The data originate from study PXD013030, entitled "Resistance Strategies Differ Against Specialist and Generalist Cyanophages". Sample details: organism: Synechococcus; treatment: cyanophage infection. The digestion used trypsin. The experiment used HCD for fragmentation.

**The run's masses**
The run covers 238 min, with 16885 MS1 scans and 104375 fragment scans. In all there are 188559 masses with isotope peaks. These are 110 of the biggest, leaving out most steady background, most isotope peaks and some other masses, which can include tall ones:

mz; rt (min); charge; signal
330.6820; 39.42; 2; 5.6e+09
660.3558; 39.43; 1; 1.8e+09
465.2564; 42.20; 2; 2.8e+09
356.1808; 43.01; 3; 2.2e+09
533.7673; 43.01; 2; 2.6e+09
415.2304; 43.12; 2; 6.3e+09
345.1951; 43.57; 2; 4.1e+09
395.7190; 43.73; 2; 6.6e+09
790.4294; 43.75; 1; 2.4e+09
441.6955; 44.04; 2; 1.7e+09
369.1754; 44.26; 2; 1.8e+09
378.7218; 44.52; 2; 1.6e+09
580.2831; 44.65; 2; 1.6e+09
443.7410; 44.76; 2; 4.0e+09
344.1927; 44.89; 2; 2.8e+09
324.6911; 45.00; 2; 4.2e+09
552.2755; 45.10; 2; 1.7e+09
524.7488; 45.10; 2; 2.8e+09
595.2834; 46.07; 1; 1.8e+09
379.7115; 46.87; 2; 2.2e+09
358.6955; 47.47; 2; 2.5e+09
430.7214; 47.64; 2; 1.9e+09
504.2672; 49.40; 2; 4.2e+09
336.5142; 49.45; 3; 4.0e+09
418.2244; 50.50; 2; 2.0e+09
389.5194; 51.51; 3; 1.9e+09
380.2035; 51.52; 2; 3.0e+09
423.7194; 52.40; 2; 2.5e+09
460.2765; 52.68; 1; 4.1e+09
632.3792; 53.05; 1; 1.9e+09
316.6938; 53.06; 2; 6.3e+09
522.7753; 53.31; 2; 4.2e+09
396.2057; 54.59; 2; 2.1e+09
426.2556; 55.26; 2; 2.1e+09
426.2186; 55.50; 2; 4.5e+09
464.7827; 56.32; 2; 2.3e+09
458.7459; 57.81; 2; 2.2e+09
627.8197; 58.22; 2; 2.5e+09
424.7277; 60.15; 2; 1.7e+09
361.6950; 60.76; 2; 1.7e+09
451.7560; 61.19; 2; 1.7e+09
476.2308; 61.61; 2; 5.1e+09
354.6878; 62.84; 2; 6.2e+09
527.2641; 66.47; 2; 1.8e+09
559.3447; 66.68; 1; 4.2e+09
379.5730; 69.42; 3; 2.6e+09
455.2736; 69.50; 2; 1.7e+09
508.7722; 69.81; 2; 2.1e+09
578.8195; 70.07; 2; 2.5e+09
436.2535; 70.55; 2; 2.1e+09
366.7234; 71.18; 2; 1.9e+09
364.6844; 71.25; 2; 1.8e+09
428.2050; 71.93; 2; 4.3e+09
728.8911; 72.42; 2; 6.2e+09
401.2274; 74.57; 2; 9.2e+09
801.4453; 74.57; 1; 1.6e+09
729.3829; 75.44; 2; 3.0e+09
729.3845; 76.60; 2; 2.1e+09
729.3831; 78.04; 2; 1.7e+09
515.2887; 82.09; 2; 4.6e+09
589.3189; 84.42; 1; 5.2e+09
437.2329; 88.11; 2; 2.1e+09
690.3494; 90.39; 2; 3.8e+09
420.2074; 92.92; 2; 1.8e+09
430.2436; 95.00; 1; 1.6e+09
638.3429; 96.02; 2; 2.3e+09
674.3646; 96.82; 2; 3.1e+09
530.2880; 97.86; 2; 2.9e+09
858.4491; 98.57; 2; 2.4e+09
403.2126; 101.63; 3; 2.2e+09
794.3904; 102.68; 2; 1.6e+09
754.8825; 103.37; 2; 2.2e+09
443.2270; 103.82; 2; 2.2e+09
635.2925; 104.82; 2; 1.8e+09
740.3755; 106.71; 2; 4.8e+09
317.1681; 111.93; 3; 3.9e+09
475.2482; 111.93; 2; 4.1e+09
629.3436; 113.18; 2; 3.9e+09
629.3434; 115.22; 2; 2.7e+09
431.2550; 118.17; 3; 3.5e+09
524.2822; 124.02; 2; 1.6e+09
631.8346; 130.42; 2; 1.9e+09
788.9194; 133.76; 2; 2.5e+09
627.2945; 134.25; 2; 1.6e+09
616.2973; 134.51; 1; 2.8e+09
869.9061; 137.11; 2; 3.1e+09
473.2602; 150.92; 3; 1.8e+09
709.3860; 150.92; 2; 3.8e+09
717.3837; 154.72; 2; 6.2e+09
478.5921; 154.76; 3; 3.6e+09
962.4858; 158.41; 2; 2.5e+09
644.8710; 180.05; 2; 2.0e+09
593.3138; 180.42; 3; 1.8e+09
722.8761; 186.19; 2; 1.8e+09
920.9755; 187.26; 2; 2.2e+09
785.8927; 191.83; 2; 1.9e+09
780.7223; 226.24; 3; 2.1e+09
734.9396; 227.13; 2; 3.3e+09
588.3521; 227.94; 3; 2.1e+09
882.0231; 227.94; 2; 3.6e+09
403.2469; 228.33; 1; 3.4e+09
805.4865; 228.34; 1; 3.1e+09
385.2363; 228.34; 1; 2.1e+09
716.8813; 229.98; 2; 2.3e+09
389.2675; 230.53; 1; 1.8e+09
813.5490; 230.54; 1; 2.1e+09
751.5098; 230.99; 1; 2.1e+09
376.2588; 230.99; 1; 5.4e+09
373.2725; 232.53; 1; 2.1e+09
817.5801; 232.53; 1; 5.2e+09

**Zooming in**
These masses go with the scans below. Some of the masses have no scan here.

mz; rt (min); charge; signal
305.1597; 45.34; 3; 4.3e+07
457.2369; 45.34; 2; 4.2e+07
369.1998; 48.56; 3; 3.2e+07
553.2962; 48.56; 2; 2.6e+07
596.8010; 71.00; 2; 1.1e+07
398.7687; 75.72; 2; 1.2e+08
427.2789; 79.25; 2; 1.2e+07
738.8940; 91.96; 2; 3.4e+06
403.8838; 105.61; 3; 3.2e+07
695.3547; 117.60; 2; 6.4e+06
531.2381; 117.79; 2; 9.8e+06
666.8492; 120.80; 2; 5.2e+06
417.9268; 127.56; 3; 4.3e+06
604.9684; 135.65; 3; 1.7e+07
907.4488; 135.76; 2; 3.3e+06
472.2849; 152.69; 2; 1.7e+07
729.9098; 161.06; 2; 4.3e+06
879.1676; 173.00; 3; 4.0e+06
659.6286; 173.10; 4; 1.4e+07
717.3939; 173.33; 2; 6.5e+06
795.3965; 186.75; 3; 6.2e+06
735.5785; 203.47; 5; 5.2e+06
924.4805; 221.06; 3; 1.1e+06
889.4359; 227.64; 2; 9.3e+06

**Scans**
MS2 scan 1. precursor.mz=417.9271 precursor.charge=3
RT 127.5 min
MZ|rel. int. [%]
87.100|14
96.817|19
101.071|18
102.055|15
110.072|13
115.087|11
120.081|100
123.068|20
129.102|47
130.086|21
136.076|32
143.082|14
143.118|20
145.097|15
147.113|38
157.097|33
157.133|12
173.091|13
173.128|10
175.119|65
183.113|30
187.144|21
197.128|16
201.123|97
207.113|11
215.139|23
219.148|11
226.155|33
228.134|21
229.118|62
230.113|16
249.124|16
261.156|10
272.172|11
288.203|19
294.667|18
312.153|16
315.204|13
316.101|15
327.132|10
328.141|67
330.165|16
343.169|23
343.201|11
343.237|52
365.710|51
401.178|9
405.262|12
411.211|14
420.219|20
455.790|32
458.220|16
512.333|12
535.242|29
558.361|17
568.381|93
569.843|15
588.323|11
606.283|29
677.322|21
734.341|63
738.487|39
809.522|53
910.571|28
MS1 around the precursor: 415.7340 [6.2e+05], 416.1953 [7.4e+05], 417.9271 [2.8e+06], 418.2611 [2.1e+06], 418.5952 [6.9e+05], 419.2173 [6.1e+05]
Peptide candidates: unassigned

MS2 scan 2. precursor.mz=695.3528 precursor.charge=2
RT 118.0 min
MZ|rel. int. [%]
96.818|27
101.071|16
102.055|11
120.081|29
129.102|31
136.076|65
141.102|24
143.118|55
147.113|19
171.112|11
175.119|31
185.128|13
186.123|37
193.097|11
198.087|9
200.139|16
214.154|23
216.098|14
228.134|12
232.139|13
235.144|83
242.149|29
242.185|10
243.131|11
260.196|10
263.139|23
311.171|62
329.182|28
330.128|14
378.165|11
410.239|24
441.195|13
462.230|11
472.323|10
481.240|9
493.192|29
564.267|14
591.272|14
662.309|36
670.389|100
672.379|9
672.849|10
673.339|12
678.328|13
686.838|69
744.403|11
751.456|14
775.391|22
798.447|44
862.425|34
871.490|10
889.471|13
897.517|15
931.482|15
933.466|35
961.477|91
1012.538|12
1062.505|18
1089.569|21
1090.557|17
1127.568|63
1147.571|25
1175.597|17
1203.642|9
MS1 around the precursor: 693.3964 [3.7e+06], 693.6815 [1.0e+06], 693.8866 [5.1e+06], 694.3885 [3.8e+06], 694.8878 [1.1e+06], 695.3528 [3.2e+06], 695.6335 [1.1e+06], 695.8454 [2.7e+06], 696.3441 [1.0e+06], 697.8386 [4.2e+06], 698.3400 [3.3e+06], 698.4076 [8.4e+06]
Peptide candidates:
1) YVDDVQPGELVR - high
Assignments: 101.071 Q immonium, 102.055 E immonium, 136.076 Y immonium, 175.119 y1, 235.144 a2, 263.139 b2, 330.128 internal VDD, 378.165 b3, 493.192 b4, 670.389 y6, 686.838 precursor-NH3++, 798.447 y7, 897.517 y8, 1012.538 y9, 1127.568 y10

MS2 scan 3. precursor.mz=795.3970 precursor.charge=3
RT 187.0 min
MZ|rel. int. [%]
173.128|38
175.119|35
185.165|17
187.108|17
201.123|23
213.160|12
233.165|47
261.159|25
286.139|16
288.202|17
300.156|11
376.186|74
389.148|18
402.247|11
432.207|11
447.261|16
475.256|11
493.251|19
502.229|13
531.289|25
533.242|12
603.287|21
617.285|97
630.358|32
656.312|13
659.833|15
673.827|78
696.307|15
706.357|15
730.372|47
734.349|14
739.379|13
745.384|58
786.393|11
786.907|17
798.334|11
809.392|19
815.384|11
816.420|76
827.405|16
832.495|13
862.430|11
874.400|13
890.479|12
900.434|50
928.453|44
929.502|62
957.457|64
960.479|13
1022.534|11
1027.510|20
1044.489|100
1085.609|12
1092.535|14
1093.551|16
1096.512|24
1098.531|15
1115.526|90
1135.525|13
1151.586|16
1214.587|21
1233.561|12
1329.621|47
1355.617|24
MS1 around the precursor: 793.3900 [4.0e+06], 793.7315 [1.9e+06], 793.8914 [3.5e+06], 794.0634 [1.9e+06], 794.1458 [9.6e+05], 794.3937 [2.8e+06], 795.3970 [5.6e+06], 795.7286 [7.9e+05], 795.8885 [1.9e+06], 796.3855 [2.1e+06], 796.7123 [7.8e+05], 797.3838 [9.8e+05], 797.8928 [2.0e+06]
Peptide candidates:
1) SIEDIYKGNDYGVLADVELNR isolated at M+1 - high
Assignments: 173.128 a2, 175.119 y1, 201.123 b2, 286.139 internal ADV, 300.156 internal LAD, 402.247 y3, 531.289 y4, 630.358 y5, 673.827 y12-NH3++, 730.372 y13-H2O++, 739.379 y13++, 745.384 y6, 816.420 y7, 929.502 y8, 1027.510 y18++, 1085.609 y10, 1096.512 b20-NH3++, 1135.525 b10, 1355.617 b12

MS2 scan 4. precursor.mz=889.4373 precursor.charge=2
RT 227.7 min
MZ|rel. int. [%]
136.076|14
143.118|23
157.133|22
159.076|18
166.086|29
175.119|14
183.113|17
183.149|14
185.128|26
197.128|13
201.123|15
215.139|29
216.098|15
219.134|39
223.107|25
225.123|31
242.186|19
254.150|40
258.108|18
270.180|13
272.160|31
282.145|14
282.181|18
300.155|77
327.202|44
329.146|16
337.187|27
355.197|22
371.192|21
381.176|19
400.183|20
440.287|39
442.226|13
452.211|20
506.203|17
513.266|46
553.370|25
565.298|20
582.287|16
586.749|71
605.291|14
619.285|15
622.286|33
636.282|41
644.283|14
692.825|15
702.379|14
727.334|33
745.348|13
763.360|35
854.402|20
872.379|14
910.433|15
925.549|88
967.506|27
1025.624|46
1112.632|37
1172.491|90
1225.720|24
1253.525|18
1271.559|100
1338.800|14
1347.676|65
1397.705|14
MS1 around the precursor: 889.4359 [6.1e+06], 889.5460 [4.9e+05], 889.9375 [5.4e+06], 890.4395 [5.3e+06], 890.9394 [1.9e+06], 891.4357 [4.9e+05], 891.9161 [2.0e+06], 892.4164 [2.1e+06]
Peptide candidates:
1) ELGMPIIMHDFITGGF - medium
Assignments: 166.086 y1, 215.139 a2, 223.107 y2, 225.123 b2-H2O, 272.160 a3, 282.145 b3-H2O, 300.155 b3, 381.176 y4, 1347.676 y12, 1397.705 b12

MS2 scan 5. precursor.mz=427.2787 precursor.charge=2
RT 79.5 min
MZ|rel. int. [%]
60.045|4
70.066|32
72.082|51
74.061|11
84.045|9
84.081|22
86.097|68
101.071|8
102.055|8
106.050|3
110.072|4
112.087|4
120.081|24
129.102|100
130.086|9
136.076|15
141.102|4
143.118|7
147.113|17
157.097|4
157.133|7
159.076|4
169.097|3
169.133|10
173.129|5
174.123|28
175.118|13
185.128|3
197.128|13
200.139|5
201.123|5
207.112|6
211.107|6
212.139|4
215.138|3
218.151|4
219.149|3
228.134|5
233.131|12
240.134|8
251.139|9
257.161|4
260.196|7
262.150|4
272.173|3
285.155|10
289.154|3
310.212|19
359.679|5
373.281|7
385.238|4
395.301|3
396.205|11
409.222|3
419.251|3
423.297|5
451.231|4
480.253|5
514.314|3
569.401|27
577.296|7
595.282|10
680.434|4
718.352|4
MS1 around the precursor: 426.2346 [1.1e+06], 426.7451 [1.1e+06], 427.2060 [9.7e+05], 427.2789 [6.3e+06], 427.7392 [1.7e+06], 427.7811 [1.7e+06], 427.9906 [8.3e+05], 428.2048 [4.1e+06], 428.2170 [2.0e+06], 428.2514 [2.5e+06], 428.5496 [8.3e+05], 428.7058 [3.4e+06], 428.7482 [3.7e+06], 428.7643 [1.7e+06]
Peptide candidates:
1) [Carbamidomethyl]-VQPVLIK - low
Assignments: 70.066 P immonium, 72.082 V immonium, 84.045 Q-NH3 immonium, 84.081 K-NH3 immonium, 86.097 L/I immonium, 101.071 Q immonium, 129.102 a1, 130.086 y1-NH3, 147.113 y1, 157.097 b1, 169.133 internal PV-CO, 197.128 internal PV, 257.161 a2, 260.196 y2, 285.155 b2, 310.212 internal PVL, 373.281 y3, 423.297 internal PVLI, 569.401 y5, 680.434 y6-NH3

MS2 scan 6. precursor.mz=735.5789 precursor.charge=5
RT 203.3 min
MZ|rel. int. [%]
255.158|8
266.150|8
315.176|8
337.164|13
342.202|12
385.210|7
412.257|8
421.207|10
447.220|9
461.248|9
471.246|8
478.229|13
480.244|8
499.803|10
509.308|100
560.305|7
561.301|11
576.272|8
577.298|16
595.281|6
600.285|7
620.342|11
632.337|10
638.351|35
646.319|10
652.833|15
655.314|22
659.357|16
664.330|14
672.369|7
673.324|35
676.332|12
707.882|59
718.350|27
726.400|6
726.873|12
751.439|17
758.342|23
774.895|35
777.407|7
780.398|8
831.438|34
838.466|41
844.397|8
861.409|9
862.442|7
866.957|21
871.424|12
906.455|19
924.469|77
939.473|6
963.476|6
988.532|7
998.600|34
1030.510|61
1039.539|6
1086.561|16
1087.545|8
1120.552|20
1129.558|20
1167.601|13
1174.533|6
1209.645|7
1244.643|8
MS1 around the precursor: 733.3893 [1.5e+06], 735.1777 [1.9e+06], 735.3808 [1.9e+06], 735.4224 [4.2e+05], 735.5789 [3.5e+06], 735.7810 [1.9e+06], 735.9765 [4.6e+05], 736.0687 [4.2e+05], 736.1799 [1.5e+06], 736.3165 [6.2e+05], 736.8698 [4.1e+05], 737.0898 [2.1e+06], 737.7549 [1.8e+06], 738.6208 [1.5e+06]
Peptide candidates: no confident match

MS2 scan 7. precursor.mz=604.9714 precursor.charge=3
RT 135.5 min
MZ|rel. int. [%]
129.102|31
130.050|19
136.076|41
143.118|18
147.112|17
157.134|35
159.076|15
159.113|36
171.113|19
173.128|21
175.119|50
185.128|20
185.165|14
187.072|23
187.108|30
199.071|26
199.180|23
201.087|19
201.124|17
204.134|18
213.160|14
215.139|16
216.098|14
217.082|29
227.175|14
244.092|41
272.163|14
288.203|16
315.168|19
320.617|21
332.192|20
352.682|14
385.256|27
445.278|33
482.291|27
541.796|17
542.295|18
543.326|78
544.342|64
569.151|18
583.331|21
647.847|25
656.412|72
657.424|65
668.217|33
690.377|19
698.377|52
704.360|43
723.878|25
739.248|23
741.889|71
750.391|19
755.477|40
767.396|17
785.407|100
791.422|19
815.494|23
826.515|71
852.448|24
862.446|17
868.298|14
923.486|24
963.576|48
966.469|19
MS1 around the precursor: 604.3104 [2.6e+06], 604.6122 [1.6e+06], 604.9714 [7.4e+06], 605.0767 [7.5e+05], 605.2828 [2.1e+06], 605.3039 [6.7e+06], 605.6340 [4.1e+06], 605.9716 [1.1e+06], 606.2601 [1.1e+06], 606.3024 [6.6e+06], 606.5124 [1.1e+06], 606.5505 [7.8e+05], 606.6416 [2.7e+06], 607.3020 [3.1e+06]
Peptide candidates:
1) GGESSTEAMHAVLGTPLR - fairly high
Assignments: 143.118 internal AV-CO, 159.076 internal GT, 171.113 internal AV, 175.119 y1, 185.165 internal VL-CO, 187.072 internal GE, 199.071 internal ES-H2O, 201.087 internal EA, 213.160 internal VL, 216.098 a3, 217.082 internal ES, 244.092 b3, 272.163 y5++, 288.203 y2, 385.256 y3, 482.291 y9++, 543.326 y5, 583.331 y11++, 647.847 y12++, 656.412 y6, 698.377 y13++, 741.889 y14++, 755.477 y7, 785.407 y15++, 826.515 y8, 963.576 y9

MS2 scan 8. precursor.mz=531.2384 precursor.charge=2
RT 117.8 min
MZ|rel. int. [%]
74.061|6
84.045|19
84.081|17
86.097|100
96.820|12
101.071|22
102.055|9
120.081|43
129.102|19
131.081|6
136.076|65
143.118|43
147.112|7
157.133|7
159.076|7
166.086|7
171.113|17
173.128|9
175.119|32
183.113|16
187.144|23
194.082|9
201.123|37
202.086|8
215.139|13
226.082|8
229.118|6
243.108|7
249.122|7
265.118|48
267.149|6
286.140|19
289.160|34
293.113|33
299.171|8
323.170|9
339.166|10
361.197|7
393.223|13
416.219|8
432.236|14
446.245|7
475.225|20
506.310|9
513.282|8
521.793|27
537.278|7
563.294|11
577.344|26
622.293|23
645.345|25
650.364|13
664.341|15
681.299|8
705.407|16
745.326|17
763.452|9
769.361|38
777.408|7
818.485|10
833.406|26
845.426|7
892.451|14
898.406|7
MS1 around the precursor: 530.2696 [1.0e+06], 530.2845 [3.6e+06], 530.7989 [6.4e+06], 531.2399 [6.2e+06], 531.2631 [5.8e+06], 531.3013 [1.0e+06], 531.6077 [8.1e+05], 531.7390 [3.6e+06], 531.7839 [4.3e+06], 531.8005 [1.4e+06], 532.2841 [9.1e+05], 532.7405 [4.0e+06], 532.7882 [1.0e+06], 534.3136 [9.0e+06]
Peptide candidates:
1) YEFFADNR - high
Assignments: 84.045 E-H2O immonium, 102.055 E immonium, 120.081 F immonium, 136.076 Y immonium, 175.119 y1, 265.118 a2, 289.160 y2, 293.113 b2, 475.225 y4, 622.293 y5, 769.361 y6, 898.406 y7
Looks chimeric with: QNLQAIAFR, 2+, precursor 530.80. Ions: 243.108 b2, 393.223 y3, 506.310 y4, 577.344 y5, 705.407 y6, 818.485 y7

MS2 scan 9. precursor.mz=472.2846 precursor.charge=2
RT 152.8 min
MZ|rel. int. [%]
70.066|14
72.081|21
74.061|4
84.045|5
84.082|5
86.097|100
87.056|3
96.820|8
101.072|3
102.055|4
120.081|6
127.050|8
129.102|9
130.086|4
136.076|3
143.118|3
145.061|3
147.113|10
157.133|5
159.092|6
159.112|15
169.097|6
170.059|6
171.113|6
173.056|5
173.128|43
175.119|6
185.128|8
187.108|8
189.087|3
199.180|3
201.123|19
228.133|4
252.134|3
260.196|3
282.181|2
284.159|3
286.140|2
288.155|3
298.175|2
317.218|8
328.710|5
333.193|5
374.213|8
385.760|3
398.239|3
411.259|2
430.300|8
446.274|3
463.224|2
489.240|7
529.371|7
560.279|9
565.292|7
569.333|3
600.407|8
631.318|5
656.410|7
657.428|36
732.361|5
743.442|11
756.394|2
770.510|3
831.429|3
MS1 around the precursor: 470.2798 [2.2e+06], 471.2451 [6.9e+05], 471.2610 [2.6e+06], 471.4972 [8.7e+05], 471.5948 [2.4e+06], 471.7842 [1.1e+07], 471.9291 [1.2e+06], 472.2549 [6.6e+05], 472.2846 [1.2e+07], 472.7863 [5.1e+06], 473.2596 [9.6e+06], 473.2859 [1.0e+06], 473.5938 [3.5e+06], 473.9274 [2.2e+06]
Peptide candidates:
1) SLSPLLWK - fairly high
Assignments: 70.066 P immonium, 84.082 K-NH3 immonium, 86.097 L/I immonium, 129.102 y1-H2O, 130.086 y1-NH3, 147.113 y1, 159.092 W immonium, 173.128 a2, 201.123 b2, 288.155 b3, 298.175 internal LSP, 328.710 y5++, 333.193 y2, 411.259 internal LSPL, 446.274 y3, 656.410 y5, 743.442 y6

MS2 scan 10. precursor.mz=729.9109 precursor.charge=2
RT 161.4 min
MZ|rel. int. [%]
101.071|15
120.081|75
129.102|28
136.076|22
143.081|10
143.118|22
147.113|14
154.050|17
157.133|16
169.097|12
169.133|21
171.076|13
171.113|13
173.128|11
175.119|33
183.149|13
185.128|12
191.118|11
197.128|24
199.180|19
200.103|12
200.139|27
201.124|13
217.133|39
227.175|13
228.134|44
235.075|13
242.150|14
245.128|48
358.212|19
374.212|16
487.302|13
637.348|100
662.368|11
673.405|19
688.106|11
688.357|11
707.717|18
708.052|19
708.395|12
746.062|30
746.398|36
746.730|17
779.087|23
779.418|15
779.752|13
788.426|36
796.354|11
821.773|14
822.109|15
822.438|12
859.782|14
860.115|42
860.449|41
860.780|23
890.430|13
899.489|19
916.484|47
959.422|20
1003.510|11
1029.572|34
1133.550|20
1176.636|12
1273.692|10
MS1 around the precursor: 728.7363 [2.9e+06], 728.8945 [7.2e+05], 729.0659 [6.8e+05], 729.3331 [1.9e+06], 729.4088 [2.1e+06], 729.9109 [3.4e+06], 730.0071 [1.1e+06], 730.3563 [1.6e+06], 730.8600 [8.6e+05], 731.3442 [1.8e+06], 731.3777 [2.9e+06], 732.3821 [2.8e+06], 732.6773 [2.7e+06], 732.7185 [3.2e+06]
Peptide candidates:
1) LAPFLQDSVIAQR isolated at M+1 - high
Assignments: 101.071 Q immonium, 120.081 F immonium, 157.133 a2, 175.119 y1, 185.128 b2, 358.212 internal PFL, 374.212 y3, 487.302 y4, 637.348 y11++, 673.405 y6, 788.426 y7, 916.484 y8, 1029.572 y9, 1176.636 y10, 1273.692 y11

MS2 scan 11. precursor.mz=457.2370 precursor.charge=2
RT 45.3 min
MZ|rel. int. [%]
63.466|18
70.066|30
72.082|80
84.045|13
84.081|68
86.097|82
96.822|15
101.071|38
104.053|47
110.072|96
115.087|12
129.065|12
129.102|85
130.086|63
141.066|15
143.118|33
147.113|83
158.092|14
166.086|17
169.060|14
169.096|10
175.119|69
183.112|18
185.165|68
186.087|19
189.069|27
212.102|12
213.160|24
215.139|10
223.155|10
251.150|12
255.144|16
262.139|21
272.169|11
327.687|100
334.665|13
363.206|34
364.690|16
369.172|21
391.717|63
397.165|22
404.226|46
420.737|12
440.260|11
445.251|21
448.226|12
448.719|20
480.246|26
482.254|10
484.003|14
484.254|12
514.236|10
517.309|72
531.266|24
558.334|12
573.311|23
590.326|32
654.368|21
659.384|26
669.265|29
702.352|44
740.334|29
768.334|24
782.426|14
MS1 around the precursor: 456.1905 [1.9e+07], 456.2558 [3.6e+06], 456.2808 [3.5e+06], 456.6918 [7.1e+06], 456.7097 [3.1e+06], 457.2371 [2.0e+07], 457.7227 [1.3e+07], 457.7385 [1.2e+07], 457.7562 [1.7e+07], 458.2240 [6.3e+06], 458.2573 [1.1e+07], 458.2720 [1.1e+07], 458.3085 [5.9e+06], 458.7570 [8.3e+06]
Peptide candidates:
1) MGAHLTQR - high
Assignments: 84.045 Q-NH3 immonium, 86.097 L/I immonium, 101.071 Q immonium, 104.053 M immonium, 110.072 H immonium, 158.092 y1-NH3, 175.119 y1, 189.069 b2, 327.687 y5++, 363.206 y6++, 369.172 a4, 391.717 y7++, 397.165 b4, 404.226 y3, 448.719 precursor-NH3++, 517.309 y4, 654.368 y5, 782.426 y7

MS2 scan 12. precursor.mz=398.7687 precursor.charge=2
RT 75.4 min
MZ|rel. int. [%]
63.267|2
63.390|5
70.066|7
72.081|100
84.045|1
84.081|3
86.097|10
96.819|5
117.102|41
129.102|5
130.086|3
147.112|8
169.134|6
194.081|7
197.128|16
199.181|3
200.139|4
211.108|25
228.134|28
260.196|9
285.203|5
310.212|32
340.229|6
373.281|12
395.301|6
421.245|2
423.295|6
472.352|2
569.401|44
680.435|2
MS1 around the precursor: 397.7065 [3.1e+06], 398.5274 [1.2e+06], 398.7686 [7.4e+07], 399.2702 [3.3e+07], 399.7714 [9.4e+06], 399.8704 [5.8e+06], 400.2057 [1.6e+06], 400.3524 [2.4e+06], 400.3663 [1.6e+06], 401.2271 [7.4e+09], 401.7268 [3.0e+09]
Peptide candidates:
1) VQPVLIK - high
Assignments: 70.066 P immonium, 72.081 V immonium, 84.045 Q-NH3 immonium, 84.081 K-NH3 immonium, 86.097 L/I immonium, 129.102 y1-H2O, 130.086 y1-NH3, 147.112 y1, 169.134 internal PV-CO, 197.128 internal PV, 200.139 a2, 211.108 b2-NH3, 228.134 b2, 260.196 y2, 285.203 y5++, 310.212 internal PVL, 373.281 y3, 423.295 internal PVLI, 472.352 y4, 569.401 y5, 680.435 y6-NH3

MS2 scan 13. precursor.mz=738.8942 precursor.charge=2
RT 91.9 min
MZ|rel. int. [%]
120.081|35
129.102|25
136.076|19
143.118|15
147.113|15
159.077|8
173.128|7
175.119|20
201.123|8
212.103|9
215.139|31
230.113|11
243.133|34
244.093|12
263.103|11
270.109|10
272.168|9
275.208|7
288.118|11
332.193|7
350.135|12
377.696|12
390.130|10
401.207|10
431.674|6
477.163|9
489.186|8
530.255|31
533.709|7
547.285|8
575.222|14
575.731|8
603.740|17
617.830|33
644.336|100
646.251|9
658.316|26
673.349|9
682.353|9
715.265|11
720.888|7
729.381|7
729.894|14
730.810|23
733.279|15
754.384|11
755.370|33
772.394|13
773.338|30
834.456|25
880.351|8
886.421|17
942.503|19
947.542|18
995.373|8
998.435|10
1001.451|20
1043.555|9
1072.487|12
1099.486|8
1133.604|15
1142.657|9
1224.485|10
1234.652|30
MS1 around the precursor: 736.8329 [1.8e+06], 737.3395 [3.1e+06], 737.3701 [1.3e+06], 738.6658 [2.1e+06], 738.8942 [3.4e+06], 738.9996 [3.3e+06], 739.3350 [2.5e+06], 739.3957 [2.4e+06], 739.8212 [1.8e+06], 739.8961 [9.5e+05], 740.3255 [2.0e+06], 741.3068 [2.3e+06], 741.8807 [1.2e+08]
Peptide candidates:
1) LETGELSTEELKK - high
Assignments: 129.102 y1-H2O, 147.113 y1, 215.139 a2, 243.133 b2, 270.109 internal ETG-H2O, 275.208 y2, 288.118 internal ETG, 401.207 b4, 617.830 y11++, 673.349 y12-H2O++, 682.353 y12++, 729.894 precursor-H2O++, 834.456 y7, 947.542 y8, 1133.604 y10, 1234.652 y11

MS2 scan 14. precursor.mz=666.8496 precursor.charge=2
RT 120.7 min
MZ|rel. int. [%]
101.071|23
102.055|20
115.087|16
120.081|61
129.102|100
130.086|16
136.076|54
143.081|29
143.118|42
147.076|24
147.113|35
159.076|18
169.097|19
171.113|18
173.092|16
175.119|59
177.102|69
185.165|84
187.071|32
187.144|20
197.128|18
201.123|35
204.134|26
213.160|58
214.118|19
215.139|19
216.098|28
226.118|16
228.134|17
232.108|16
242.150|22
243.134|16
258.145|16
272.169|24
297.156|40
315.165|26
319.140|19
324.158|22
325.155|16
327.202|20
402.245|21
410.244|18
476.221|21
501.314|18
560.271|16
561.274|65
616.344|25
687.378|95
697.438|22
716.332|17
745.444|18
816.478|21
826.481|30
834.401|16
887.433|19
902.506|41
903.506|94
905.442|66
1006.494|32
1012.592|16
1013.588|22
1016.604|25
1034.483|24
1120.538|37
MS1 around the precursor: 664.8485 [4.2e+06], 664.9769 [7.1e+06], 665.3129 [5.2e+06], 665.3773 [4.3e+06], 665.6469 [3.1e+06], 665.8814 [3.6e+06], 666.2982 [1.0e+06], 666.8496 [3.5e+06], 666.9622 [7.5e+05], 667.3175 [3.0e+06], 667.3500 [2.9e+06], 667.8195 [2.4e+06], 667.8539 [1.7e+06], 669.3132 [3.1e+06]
Peptide candidates:
1) VLNTW[Dioxidation]ADVLNR - fairly high
Assignments: 175.119 y1, 185.165 a2, 213.160 b2, 327.202 b3, 402.245 y3, 410.244 b4-H2O, 501.314 y4, 616.344 y5, 687.378 y6, 887.433 y7-H2O, 905.442 y7, 1006.494 y8, 1120.538 y9

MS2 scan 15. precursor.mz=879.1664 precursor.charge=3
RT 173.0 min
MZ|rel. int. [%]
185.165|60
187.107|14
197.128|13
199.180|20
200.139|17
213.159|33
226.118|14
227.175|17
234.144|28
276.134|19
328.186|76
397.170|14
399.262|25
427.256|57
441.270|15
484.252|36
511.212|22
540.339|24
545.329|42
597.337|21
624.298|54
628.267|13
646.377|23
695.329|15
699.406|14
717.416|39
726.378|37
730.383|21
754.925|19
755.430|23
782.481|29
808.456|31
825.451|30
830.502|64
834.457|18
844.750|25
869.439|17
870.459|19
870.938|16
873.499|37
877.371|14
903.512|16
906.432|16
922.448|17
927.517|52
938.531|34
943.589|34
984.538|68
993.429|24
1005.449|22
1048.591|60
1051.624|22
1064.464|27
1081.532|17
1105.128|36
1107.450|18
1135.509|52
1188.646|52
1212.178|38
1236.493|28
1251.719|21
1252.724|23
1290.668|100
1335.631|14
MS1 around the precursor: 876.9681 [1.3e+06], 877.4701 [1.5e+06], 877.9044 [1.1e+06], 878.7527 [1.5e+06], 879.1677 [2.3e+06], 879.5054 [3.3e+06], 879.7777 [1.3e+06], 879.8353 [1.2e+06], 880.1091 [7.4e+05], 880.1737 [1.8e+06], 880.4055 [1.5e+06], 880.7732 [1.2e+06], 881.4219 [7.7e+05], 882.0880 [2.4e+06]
Peptide candidates:
1) VIDVLKNPQLAEEDKILATPTLSK - high
Assignments: 185.165 a2, 199.180 internal IL-CO, 213.159 b2, 226.118 internal PQ, 227.175 internal IL, 234.144 y2, 328.186 b3, 399.262 a4, 427.256 b4, 441.270 internal IDVL, 540.339 b5, 545.329 y5, 646.377 y6, 699.406 y7-H2O, 717.416 y7, 782.481 b7, 808.456 y22+++, 830.502 y8, 873.499 precursor-NH3+++, 903.512 b16++, 927.517 y17++, 943.589 y9, 984.538 y18++, 1048.591 y19++, 1105.128 y20++, 1212.178 y22++

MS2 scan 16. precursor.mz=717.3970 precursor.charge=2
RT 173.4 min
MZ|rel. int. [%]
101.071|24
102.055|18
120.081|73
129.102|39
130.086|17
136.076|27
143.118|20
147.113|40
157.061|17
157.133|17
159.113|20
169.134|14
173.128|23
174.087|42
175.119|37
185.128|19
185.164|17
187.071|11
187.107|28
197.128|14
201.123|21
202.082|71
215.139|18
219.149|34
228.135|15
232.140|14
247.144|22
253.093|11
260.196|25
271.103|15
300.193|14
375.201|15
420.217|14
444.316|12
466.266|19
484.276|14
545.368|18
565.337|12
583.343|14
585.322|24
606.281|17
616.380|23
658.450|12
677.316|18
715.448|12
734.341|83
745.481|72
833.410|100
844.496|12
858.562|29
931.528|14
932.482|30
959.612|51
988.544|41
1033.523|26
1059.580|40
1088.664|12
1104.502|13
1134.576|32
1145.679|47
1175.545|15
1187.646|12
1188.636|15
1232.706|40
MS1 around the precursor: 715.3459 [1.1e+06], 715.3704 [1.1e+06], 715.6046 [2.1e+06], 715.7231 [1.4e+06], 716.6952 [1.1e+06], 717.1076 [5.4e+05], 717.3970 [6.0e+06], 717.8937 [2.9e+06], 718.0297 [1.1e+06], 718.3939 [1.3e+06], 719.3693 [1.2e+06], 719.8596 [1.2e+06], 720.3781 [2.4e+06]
Peptide candidates:
1) NSSGETISITALIK - high
Assignments: 102.055 E immonium, 129.102 y1-H2O, 130.086 y1-NH3, 147.113 y1, 174.087 a2, 202.082 b2, 260.196 y2, 271.103 b3-H2O, 444.316 y4, 545.368 y5, 658.450 y6, 745.481 y7, 858.562 y8, 959.612 y9, 1088.664 y10, 1145.679 y11, 1232.706 y12

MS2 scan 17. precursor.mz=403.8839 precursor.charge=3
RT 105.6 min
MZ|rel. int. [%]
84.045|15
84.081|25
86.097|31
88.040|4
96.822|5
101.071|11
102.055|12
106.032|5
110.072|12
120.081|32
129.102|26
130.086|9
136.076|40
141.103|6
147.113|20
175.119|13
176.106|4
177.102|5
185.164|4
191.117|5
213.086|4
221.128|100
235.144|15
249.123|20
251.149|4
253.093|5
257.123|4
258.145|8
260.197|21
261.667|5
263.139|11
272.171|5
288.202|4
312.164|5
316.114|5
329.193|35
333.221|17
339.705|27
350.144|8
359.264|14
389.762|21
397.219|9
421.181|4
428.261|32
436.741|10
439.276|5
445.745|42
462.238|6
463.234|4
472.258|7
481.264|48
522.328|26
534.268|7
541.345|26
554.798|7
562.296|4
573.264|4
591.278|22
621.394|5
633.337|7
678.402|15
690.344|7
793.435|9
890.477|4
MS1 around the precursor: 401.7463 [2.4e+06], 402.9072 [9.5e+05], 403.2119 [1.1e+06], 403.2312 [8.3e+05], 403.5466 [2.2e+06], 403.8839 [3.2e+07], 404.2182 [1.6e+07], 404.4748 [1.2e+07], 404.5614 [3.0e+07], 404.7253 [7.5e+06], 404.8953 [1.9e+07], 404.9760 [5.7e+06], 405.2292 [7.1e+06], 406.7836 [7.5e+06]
Peptide candidates:
1) TFAPDHLVPGR - high
Assignments: 86.097 L/I immonium, 88.040 D immonium, 110.072 H immonium, 120.081 F immonium, 175.119 y1, 213.086 internal PD, 221.128 a2, 249.123 b2, 251.149 internal HL, 253.093 internal DH, 312.164 y3-NH3, 329.193 y3, 339.705 y6++, 350.144 internal PDH, 397.219 y7++, 421.181 internal APDH, 428.261 y4, 436.741 y8-H2O++, 445.745 y8++, 472.258 y9-H2O++, 481.264 y9++, 541.345 y5, 554.798 y10++, 562.296 internal PDHLV, 678.402 y6, 793.435 y7, 890.477 y8

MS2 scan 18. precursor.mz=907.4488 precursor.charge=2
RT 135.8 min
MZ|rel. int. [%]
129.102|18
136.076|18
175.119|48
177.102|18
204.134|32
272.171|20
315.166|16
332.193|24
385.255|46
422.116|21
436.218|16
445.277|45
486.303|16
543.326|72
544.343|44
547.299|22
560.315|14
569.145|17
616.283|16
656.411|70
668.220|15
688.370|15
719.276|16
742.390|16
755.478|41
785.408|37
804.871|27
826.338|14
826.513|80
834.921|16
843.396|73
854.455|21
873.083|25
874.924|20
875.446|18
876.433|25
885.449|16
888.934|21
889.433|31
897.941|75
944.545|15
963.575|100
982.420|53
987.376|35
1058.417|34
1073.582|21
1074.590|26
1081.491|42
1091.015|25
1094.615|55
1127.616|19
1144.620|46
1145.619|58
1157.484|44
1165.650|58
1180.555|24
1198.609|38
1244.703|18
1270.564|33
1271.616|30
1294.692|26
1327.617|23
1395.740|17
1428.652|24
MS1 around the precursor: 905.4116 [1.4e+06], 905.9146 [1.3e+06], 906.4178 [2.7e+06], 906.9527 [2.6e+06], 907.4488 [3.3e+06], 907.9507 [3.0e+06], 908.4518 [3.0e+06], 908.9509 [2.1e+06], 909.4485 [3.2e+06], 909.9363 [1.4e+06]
Peptide candidates:
1) GGESSTEAMHAVLGTPLR isolated at M+1 - high
Assignments: 175.119 y1, 385.255 y3, 486.303 y4, 543.326 y5, 656.411 y6, 719.276 b8, 755.478 y7, 785.408 y15++, 826.513 y8, 897.941 precursor-H2O++, 963.575 y9, 987.376 b10, 1058.417 b11, 1094.615 y10, 1157.484 b12, 1165.650 y11, 1270.564 b13, 1294.692 y12, 1395.740 y13, 1428.652 b15

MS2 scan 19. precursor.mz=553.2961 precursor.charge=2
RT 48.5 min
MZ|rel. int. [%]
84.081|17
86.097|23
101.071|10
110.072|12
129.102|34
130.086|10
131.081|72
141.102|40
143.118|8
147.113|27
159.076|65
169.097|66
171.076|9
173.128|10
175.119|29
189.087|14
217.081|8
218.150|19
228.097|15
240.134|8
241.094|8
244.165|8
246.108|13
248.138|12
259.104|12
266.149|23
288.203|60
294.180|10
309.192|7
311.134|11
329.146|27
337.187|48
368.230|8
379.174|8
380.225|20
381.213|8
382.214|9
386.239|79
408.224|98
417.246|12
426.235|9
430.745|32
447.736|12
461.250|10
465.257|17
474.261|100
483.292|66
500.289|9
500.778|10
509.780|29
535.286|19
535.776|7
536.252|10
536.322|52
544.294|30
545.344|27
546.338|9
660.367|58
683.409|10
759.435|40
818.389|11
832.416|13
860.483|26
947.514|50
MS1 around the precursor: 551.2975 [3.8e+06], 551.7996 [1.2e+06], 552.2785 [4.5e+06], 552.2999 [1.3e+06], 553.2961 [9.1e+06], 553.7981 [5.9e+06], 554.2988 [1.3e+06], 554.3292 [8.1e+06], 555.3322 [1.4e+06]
Peptide candidates:
1) SASTVDKELR - high
Assignments: 84.081 K-NH3 immonium, 86.097 L/I immonium, 131.081 a2, 159.076 b2, 171.076 internal ST-H2O, 175.119 y1, 189.087 internal ST, 228.097 b3-H2O, 246.108 b3, 288.203 y2, 329.146 b4-H2O, 380.225 y6++, 417.246 y3, 430.745 y7++, 465.257 y8-H2O++, 474.261 y8++, 500.778 y9-H2O++, 509.780 y9++, 544.294 precursor-H2O++, 545.344 y4, 660.367 y5, 759.435 y6, 818.389 b8, 860.483 y7, 947.514 y8

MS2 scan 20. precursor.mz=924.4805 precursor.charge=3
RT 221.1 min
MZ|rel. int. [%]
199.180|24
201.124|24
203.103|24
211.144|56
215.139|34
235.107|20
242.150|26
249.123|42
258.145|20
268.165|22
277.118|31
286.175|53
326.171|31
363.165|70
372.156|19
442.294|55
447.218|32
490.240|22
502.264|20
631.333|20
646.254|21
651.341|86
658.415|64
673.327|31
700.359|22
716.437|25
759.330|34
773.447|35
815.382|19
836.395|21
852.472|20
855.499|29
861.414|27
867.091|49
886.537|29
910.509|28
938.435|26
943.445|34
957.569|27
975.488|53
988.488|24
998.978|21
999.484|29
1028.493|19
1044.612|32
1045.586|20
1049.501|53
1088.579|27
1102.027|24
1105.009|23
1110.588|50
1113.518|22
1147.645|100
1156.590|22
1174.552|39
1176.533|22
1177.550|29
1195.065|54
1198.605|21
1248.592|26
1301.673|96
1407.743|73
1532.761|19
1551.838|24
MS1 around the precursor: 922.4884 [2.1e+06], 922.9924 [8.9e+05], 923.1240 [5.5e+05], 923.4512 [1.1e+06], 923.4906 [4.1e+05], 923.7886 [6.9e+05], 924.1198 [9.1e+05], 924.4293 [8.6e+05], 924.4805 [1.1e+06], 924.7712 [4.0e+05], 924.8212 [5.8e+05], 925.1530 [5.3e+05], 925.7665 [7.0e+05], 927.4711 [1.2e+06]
Peptide candidates:
1) TIAIQPEVILM[Oxidation]DEPC[Carbamidomethyl]SALDPISTLK isolated at M+1 - fairly high
Assignments: 215.139 b2, 268.165 b3-H2O, 286.175 b3, 326.171 internal PEV, 651.341 y12++, 658.415 y6, 773.447 y7, 852.472 b8, 886.537 y8, 957.569 y9, 1044.612 y10, 1301.673 y12

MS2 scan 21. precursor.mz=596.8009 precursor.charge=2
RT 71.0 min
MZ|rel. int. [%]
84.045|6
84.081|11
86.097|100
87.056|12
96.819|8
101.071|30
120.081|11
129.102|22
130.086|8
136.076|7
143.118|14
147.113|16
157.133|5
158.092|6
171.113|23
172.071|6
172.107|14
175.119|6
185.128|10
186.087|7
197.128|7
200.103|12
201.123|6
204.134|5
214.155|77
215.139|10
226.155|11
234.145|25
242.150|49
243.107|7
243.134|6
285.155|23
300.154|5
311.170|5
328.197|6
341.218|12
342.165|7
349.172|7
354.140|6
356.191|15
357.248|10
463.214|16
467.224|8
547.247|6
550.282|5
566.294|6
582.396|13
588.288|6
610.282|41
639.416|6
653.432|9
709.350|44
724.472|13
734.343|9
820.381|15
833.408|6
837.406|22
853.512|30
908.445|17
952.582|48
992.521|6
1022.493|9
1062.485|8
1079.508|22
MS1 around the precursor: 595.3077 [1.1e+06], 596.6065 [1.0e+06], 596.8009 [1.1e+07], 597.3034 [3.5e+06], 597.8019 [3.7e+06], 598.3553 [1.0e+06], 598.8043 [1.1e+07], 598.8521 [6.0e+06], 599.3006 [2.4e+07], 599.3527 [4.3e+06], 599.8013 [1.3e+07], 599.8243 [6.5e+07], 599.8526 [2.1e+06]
Peptide candidates:
1) IGNAQVFNDSK - high
Assignments: 84.045 Q-NH3 immonium, 84.081 K-NH3 immonium, 86.097 L/I immonium, 87.056 N immonium, 101.071 Q immonium, 120.081 F immonium, 129.102 y1-H2O, 130.086 y1-NH3, 143.118 a2, 147.113 y1, 158.092 internal NA-CO, 171.113 b2, 172.071 internal GN, 172.107 internal AQ-CO, 186.087 internal NA, 200.103 internal AQ, 234.145 y2, 243.107 internal GNA, 285.155 b3, 328.197 a4, 349.172 y3, 356.191 b4, 463.214 y4, 467.224 b5-NH3, 566.294 b6-NH3, 588.288 precursor-NH3++, 610.282 y5, 709.350 y6, 820.381 y7-NH3, 837.406 y7, 908.445 y8, 1022.493 y9, 1062.485 y10-NH3, 1079.508 y10

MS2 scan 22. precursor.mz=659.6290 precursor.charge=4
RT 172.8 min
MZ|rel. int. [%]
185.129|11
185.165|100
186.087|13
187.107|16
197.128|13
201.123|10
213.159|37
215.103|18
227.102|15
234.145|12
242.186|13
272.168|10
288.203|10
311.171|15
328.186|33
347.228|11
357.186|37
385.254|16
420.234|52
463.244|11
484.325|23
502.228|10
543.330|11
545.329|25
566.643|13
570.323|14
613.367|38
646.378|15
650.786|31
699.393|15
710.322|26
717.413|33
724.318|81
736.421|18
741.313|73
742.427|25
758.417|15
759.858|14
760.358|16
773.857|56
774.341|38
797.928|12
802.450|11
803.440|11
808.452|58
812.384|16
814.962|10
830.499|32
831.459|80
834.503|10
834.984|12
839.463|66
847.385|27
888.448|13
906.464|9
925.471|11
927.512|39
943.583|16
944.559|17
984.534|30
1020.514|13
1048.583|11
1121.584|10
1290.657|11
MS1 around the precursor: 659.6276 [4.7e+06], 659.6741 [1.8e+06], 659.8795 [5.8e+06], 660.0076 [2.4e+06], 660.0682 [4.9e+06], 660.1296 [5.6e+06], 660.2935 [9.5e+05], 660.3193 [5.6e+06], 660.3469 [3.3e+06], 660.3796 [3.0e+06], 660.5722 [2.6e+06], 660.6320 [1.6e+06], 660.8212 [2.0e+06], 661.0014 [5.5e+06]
The same neutral mass as scan 15, at another charge and at about the same time. Recurring here: that scan's y6, y7, y8, y9, y17++, y18++, y19++ and y22+++.
Peptide candidates:
1) VIDVLKNPQLAEEDKILATPTLSK - high
Assignments: 185.165 a2, 213.159 b2, 234.145 y2, 328.186 b3, 347.228 y3, 545.329 y5, 646.378 y6, 699.393 y19+++, 717.413 y7, 758.417 y14++, 808.452 y22+++, 814.962 y15++, 830.499 y8, 927.512 y17++, 943.583 y9, 984.534 y18++, 1048.583 y19++

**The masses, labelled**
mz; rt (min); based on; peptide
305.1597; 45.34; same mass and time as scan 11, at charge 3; MGAHLTQR
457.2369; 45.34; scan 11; MGAHLTQR
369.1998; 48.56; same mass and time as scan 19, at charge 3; SASTVDKELR
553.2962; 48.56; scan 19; SASTVDKELR
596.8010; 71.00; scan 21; IGNAQVFNDSK
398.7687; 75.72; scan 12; VQPVLIK
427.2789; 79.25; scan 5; [Carbamidomethyl]-VQPVLIK (only a guess)
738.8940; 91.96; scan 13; LETGELSTEELKK
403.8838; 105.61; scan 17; TFAPDHLVPGR
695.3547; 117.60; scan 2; YVDDVQPGELVR
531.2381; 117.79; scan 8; YEFFADNR
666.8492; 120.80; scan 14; VLNTW[Dioxidation]ADVLNR
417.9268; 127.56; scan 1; unlabelled
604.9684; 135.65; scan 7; GGESSTEAMHAVLGTPLR
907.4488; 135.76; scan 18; GGESSTEAMHAVLGTPLR isolated at M+1
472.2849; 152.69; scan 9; SLSPLLWK
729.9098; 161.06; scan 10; LAPFLQDSVIAQR isolated at M+1
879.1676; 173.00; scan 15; VIDVLKNPQLAEEDKILATPTLSK
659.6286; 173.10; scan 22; VIDVLKNPQLAEEDKILATPTLSK
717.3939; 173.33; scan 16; NSSGETISITALIK
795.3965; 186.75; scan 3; SIEDIYKGNDYGVLADVELNR isolated at M+1
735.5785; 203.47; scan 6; unlabelled
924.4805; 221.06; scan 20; TIAIQPEVILM[Oxidation]DEPC[Carbamidomethyl]SALDPISTLK isolated at M+1
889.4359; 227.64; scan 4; ELGMPIIMHDFITGGF (uncertain)